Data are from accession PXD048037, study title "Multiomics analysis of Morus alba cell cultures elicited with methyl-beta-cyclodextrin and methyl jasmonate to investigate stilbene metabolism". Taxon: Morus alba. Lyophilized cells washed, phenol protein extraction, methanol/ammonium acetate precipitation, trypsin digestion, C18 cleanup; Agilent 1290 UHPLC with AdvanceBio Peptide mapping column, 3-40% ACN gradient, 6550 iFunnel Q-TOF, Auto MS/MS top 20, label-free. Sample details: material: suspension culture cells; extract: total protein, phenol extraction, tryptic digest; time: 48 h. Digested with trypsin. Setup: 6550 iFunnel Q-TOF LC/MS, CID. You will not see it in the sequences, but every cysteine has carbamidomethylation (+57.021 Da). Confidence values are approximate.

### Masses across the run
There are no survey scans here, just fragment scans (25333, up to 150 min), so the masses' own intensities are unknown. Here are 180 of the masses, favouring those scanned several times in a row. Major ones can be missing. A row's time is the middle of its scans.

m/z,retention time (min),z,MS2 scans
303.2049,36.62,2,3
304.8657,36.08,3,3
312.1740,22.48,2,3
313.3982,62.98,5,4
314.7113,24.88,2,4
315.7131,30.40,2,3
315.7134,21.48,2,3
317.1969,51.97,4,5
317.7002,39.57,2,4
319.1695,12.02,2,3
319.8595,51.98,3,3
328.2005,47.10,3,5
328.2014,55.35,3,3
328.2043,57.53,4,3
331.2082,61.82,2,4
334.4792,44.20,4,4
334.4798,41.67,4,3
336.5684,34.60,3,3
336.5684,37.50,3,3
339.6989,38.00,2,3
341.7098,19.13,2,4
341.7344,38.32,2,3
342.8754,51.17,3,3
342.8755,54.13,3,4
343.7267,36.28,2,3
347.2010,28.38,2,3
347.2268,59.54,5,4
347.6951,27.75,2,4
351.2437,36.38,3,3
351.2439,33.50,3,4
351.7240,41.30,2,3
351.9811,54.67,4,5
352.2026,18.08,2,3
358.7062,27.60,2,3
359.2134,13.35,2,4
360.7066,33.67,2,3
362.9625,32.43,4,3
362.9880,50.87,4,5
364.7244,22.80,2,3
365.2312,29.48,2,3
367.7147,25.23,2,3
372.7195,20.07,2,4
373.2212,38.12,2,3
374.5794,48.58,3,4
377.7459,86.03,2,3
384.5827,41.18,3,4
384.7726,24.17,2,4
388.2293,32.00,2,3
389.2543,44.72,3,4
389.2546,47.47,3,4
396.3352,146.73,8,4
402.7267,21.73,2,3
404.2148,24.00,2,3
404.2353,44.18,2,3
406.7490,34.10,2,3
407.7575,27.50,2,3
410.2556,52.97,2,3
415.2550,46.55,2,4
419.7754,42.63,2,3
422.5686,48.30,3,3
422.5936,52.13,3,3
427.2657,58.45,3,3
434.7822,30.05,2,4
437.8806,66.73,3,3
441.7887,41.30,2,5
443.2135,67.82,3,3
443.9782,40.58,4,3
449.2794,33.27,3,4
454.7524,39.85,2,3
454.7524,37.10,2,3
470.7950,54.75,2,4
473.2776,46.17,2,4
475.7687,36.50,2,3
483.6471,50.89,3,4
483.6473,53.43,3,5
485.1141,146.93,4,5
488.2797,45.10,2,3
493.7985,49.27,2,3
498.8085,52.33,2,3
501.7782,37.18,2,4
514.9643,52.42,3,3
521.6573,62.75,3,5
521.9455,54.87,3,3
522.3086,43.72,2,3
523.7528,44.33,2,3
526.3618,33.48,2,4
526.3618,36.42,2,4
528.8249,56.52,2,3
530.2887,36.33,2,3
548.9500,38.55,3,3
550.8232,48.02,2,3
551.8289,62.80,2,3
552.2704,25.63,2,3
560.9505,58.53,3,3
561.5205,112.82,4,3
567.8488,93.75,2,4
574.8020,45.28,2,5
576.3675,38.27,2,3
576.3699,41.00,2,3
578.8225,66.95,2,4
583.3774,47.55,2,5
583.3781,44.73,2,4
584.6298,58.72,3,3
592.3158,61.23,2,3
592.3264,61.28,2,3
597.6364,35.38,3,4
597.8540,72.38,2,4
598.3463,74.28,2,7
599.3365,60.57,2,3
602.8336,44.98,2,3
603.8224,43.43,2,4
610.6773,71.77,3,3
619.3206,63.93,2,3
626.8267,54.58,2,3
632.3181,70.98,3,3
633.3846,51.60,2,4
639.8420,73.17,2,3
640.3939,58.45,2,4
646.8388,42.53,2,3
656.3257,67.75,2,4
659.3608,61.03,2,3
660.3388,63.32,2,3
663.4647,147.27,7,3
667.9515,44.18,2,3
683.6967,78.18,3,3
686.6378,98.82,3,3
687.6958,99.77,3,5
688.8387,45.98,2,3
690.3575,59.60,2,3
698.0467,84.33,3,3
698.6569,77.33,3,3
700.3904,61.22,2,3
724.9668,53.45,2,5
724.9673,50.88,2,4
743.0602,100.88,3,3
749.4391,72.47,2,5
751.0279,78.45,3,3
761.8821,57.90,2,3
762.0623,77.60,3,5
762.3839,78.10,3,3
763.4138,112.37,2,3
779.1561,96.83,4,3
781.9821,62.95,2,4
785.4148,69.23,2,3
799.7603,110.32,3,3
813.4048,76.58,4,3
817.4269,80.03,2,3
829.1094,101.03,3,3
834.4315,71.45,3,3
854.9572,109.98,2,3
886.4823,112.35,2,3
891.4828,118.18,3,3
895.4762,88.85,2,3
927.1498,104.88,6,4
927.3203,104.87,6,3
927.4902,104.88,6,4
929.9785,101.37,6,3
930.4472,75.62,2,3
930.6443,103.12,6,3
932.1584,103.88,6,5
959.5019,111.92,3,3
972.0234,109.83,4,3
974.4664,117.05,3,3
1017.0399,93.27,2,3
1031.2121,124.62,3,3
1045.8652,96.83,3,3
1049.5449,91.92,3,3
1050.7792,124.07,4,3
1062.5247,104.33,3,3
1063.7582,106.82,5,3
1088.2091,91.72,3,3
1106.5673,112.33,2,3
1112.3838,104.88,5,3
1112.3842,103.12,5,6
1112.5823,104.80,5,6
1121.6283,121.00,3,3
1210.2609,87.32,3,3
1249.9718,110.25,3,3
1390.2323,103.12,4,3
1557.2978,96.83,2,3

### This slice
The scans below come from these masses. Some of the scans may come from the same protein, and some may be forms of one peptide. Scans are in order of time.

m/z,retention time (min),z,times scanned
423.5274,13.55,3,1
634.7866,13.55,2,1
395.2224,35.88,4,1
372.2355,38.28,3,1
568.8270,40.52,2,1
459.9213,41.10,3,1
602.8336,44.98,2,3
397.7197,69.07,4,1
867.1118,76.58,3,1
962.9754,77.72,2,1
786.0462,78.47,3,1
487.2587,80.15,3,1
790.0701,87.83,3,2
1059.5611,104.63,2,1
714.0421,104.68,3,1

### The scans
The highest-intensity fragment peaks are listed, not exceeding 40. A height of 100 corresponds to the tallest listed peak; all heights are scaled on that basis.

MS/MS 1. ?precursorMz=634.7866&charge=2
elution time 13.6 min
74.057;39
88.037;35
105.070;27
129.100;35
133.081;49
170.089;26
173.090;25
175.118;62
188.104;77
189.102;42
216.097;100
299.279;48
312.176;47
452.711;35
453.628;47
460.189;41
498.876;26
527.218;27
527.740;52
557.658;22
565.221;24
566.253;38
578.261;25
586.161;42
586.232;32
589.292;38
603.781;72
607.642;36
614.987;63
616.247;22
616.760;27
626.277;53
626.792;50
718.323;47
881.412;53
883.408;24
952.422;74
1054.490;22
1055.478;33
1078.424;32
Fragment annotation: {"175.118": "y1", "312.176": "y2", "718.323": "y5", "952.422": "y7", "216.097": "b2", "188.104": "a2"}
Putative IDs:
1. NTTAYENYHR (99%)
From: pyruvate decarboxylase (L484_012030, W9QRW2, Morus notabilis)

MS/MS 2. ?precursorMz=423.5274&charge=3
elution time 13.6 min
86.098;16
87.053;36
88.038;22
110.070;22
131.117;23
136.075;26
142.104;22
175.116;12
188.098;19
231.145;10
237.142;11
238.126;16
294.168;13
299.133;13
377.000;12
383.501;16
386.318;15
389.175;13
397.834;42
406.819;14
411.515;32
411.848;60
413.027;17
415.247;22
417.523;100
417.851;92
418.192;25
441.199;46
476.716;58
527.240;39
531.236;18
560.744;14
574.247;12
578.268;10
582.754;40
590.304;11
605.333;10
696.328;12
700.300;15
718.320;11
Fragment annotation: {"175.116": "y1", "238.126": "y3++", "718.320": "y5", "441.199": "y6++", "476.716": "y7++", "527.240": "y8++", "294.168": "y2-H2O", "299.133": "b3-H2O", "417.523": "p-H2O+++", "417.851": "p-NH3+++", "110.070": "H immonium", "136.075": "Y immonium"}
Putative IDs:
1. NTTAYENYHR (99%)
From: pyruvate decarboxylase (L484_012030, W9QRW2, Morus notabilis)

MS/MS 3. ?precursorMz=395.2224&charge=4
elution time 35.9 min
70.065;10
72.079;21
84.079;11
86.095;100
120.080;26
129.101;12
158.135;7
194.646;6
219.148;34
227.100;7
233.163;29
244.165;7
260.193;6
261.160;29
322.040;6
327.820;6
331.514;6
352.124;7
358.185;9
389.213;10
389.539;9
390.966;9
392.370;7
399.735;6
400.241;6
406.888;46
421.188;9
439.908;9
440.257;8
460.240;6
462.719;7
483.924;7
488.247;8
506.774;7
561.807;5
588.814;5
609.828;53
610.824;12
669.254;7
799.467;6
Fragment annotation: {"244.165": "y2", "460.240": "y4", "399.735": "y7++", "609.828": "y11++", "406.888": "y11+++", "439.908": "y12+++", "261.160": "b2", "129.101": "y1-H2O", "233.163": "a2", "390.966": "p-NH3++++", "70.065": "P immonium", "72.079": "V immonium", "86.095": "L/I immonium", "120.080": "F immonium"}
Putative IDs:
1. IFVPEGHPLKSEPK (90%)
From: pyruvate decarboxylase (L484_012030, W9QRW2, Morus notabilis)

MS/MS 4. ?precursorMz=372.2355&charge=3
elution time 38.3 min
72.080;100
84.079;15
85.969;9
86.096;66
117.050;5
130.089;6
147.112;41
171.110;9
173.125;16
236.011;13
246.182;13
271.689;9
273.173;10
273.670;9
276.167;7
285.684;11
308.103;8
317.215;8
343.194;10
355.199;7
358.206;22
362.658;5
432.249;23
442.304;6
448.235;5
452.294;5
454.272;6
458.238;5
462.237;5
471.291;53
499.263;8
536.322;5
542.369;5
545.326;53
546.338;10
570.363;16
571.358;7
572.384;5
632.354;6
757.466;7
Fragment annotation: {"147.112": "y1", "246.182": "y2", "317.215": "y3", "432.249": "y4", "545.326": "y5", "273.173": "y5++", "358.206": "b3", "471.291": "b4", "570.363": "b5", "285.684": "b5++", "454.272": "b4-NH3", "72.080": "V immonium", "86.096": "L/I immonium"}
Putative IDs:
1. KTQLVLDAVK (99%)
From: a variant or close relative of Putative oxidoreductase (L484_016460, W9QXT2, Morus notabilis)

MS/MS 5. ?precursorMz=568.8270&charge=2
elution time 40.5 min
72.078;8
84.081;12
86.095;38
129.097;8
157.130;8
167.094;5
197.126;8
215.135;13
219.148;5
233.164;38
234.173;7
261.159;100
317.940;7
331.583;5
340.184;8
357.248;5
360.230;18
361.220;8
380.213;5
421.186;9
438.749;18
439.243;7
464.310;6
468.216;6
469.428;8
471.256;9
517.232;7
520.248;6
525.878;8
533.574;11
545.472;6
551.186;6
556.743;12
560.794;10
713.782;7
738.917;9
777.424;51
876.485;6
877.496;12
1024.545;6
Fragment annotation: {"357.248": "y3", "777.424": "y7", "876.485": "y8", "438.749": "y8++", "261.159": "b2", "360.230": "b3", "380.213": "y7-H2O++", "233.164": "a2", "197.126": "int(VP)", "84.081": "K-NH3 immonium", "86.095": "L/I immonium"}
Putative IDs:
1. IFVPEGHPLK (90%)
From: pyruvate decarboxylase (L484_012030, W9QRW2, Morus notabilis)

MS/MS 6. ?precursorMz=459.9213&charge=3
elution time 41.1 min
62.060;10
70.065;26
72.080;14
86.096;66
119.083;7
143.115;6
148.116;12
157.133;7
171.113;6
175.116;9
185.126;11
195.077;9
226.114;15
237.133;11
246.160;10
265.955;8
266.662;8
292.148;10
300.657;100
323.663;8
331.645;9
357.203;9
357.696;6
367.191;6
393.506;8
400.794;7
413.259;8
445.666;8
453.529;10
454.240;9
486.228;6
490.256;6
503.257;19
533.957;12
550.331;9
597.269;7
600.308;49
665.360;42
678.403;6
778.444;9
Fragment annotation: {"175.116": "y1", "246.160": "y2", "503.257": "y4", "600.308": "y5", "300.657": "y5++", "357.203": "y6++", "237.133": "b2", "550.331": "b5", "665.360": "b6", "778.444": "b7", "486.228": "y4-NH3", "292.148": "y5-NH3++", "266.662": "b5-H2O++", "454.240": "p-NH3+++", "70.065": "P immonium", "72.080": "V immonium", "86.096": "L/I immonium"}
Putative IDs:
1. HVVITDLPQEAR (99%)
From: Putative oxidoreductase (L484_016460, W9QXT2, Morus notabilis)

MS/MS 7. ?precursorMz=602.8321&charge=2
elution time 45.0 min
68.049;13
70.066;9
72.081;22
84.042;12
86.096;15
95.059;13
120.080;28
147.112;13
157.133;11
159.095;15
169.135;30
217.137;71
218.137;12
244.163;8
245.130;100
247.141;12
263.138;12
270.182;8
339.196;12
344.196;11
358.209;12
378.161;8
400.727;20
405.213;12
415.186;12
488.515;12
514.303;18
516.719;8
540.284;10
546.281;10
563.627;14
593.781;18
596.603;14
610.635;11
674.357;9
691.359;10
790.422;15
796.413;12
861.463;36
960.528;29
Fragment annotation: {"147.112": "y1", "691.359": "y6", "790.422": "y7", "861.463": "y8", "960.528": "y9", "546.281": "y10++", "245.130": "b2", "344.196": "b3", "514.303": "b5", "217.137": "a2", "72.081": "V immonium", "86.096": "L/I immonium"}
Putative IDs:
1. IMVAVNESTIK (99%)
From: Universal stress protein A-like protein (L484_020517, W9S0L1, Morus notabilis)

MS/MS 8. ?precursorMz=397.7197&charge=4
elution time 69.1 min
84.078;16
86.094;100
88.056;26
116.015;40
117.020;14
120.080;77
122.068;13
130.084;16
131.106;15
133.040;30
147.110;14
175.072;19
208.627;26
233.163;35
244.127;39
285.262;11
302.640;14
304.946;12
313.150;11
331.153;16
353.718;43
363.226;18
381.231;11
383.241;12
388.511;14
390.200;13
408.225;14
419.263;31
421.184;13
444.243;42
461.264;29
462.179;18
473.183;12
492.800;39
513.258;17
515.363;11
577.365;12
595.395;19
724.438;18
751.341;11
Fragment annotation: {"147.110": "y1", "383.241": "y3", "595.395": "y5", "724.438": "y6", "419.263": "y7++", "492.800": "y8++", "244.127": "b2", "444.243": "b4", "302.640": "b5++", "751.341": "b6", "130.084": "y1-NH3", "353.718": "y6-H2O++", "313.150": "b3-H2O", "390.200": "int(FIE)", "86.094": "L/I immonium", "120.080": "F immonium"}
Putative IDs:
1. KDSLCFIEVIVHK (99%)
From: pyruvate decarboxylase (L484_012030, W9QRW2, Morus notabilis)

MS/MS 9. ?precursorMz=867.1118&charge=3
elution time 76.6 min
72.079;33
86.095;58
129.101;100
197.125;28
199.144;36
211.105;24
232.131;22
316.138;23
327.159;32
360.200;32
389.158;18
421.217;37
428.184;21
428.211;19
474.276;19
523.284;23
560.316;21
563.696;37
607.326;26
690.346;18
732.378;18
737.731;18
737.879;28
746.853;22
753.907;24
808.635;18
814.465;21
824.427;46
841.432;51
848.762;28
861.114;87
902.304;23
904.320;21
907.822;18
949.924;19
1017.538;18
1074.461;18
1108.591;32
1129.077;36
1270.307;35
Fragment annotation: {"607.326": "y5", "841.432": "y7", "421.217": "y7++", "1108.591": "y10", "523.284": "b5-H2O", "737.879": "b13-NH3++", "861.114": "p-H2O+++", "72.079": "V immonium", "86.095": "L/I immonium"}
Putative IDs:
1. ESKPVYISISCNLPGIPHPTFSR (60%)
From: pyruvate decarboxylase (L484_012030, W9QRW2, Morus notabilis), if the peptide is right

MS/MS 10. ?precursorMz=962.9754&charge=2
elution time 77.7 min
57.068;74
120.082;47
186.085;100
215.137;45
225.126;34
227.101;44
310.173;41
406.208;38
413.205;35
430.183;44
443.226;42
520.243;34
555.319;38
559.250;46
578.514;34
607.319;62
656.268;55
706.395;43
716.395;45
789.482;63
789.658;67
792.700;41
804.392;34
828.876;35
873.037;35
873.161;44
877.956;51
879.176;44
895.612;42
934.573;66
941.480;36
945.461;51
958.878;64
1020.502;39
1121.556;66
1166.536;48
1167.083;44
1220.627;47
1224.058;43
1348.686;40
Fragment annotation: {"607.319": "y5", "706.395": "y6", "1020.502": "y9", "1121.556": "y10", "1220.627": "y11", "1348.686": "y12", "804.392": "b8", "559.250": "b6-H2O", "120.082": "F immonium"}
Putative IDs:
1. IGDGSFQVTAQDVSTMLR (90%)
From: pyruvate decarboxylase (L484_012030, W9QRW2, Morus notabilis)

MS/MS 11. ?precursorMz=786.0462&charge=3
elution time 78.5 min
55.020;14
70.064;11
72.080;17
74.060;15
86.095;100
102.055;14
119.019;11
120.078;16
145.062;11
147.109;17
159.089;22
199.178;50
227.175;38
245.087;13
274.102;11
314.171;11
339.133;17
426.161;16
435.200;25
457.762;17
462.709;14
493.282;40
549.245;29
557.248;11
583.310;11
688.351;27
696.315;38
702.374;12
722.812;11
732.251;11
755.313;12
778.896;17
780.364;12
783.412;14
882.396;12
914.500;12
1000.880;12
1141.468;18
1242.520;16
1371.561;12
Fragment annotation: {"74.060": "y1++", "435.200": "y3", "549.245": "y4", "696.315": "y5", "882.396": "y6", "1141.468": "y9", "1242.520": "y10", "1371.561": "y11", "227.175": "b2", "702.374": "b7", "199.178": "a2", "780.364": "p-NH3+++", "274.102": "int(TGD)", "314.171": "int(IAE)", "72.080": "V immonium", "86.095": "L/I immonium", "102.055": "E immonium", "159.089": "W immonium"}
Putative IDs:
1. LLSSETAVIAETGDSWFNCQK (99%)
From: pyruvate decarboxylase (L484_012030, W9QRW2, Morus notabilis)

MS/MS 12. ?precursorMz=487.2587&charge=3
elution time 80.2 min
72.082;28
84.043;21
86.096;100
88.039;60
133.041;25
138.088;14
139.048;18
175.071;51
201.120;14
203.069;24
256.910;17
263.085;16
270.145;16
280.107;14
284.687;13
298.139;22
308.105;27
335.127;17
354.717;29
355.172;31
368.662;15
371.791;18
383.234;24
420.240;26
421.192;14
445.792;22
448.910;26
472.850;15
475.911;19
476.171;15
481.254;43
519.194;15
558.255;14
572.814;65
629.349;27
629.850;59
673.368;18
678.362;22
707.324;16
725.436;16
Fragment annotation: {"383.234": "y3", "572.814": "y9++", "629.349": "y10++", "203.069": "b2", "298.139": "b3-H2O", "88.039": "a1", "175.071": "a2", "481.254": "p-H2O+++", "308.105": "int(CF)", "421.192": "int(LCF)", "72.082": "V immonium", "84.043": "E-H2O immonium", "86.096": "L/I immonium"}
Putative IDs:
1. DSLCFIEVIVHK (90%)
From: pyruvate decarboxylase (L484_012030, W9QRW2, Morus notabilis)

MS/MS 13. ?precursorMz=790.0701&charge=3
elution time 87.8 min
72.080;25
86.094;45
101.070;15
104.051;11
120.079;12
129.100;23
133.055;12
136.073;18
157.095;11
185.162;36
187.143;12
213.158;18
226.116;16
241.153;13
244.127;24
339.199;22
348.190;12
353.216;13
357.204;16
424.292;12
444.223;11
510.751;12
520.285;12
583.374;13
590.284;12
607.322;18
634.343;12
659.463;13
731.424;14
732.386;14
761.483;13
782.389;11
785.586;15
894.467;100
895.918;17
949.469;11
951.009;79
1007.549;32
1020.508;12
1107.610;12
Fragment annotation: {"520.285": "y4", "607.322": "y5", "949.469": "y8", "1020.508": "y9", "510.751": "y9++", "213.158": "b2", "444.223": "b4", "590.284": "y5-NH3", "185.162": "a2", "72.080": "V immonium", "86.094": "L/I immonium", "101.070": "Q immonium", "104.051": "M immonium", "120.079": "F immonium"}
Putative IDs:
1. VIACIGDGSFQVTAQDVSTMLR (90%)
From: pyruvate decarboxylase (L484_012030, W9QRW2, Morus notabilis)

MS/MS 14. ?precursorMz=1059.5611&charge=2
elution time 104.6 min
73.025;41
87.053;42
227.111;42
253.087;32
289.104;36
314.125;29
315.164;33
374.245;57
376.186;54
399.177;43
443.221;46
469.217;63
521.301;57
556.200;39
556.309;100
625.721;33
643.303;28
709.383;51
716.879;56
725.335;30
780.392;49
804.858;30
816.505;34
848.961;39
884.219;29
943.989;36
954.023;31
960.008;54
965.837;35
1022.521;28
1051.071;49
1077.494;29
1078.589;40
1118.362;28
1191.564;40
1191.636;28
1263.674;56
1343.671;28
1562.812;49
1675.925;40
Fragment annotation: {"374.245": "y3", "521.301": "y4", "1022.521": "y9", "1263.674": "y12", "1562.812": "y15", "315.164": "b3", "443.221": "b4", "556.309": "b5", "709.383": "b7-NH3", "1078.589": "b11-H2O"}
Putative IDs:
1. LSNQLGLEAAVEATAEFLNK (90%)
From: pyruvate decarboxylase (L484_012030, W9QRW2, Morus notabilis)

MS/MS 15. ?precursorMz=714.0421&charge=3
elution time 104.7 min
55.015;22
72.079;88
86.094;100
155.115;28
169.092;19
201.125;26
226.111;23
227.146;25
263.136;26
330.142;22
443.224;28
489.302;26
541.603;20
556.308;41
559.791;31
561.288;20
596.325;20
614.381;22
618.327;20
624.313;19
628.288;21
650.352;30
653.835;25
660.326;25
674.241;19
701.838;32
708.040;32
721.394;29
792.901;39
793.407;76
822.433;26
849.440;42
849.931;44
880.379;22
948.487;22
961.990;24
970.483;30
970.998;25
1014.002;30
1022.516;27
Relative to scan 14, the neutral mass is about 22.00 Da heavier. Recurring here: scan 14's b4, b5 and y9.
Fragment annotation: {"650.352": "y5", "721.394": "y6", "822.433": "y7", "1022.516": "y9", "561.288": "y10++", "792.901": "y15++", "849.440": "y16++", "970.483": "y18++", "1014.002": "y19++", "201.125": "b2", "443.224": "b4", "556.308": "b5", "948.487": "b9", "961.990": "y18-NH3++", "708.040": "p-H2O+++", "330.142": "int(SNQ)", "72.079": "V immonium", "86.094": "L/I immonium"}
Putative IDs:
1. LSNQLGLEAAVEATAEFLNK and a sodium ion in place of a proton (+21.982 Da), position not fixed by the fragments (90%)
From: pyruvate decarboxylase (L484_012030, W9QRW2, Morus notabilis)

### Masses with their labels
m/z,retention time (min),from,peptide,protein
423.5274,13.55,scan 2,NTTAYENYHR,pyruvate decarboxylase (W9QRW2)
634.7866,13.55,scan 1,NTTAYENYHR,pyruvate decarboxylase (W9QRW2)
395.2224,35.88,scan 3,IFVPEGHPLKSEPK,pyruvate decarboxylase (W9QRW2)
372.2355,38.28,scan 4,KTQLVLDAVK,a variant or close relative of Putative oxidoreductase (W9QXT2)
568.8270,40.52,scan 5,IFVPEGHPLK,pyruvate decarboxylase (W9QRW2)
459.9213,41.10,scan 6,HVVITDLPQEAR,Putative oxidoreductase (W9QXT2)
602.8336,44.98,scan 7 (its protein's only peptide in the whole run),IMVAVNESTIK,Universal stress protein A-like protein (W9S0L1) (rests on one peptide)
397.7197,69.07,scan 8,KDSLCFIEVIVHK,pyruvate decarboxylase (W9QRW2)
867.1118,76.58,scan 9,ESKPVYISISCNLPGIPHPTFSR (uncertain),"pyruvate decarboxylase (W9QRW2), if the peptide is right"
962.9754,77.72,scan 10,IGDGSFQVTAQDVSTMLR,pyruvate decarboxylase (W9QRW2)
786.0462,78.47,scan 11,LLSSETAVIAETGDSWFNCQK,pyruvate decarboxylase (W9QRW2)
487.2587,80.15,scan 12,DSLCFIEVIVHK,pyruvate decarboxylase (W9QRW2)
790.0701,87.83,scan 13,VIACIGDGSFQVTAQDVSTMLR,pyruvate decarboxylase (W9QRW2)
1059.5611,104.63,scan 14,LSNQLGLEAAVEATAEFLNK,pyruvate decarboxylase (W9QRW2)
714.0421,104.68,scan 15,LSNQLGLEAAVEATAEFLNK + a sodium ion in place of a proton (+21.982 Da) (site open),pyruvate decarboxylase (W9QRW2)

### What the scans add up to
- Scans 1, 2, 3, 5, 8, 10, 11, 12, 13, 14 and 15: 9 peptides of pyruvate decarboxylase (L484_012030, W9QRW2, Morus notabilis). These scans cover residues 232-251, 382-405, 420-440, 477-498 and 569-581 of its 606 residues. Scan 9 may belong here too.
- Scans 4 and 6: 2 peptides of Putative oxidoreductase (L484_016460, W9QXT2, Morus notabilis) or of its close relatives.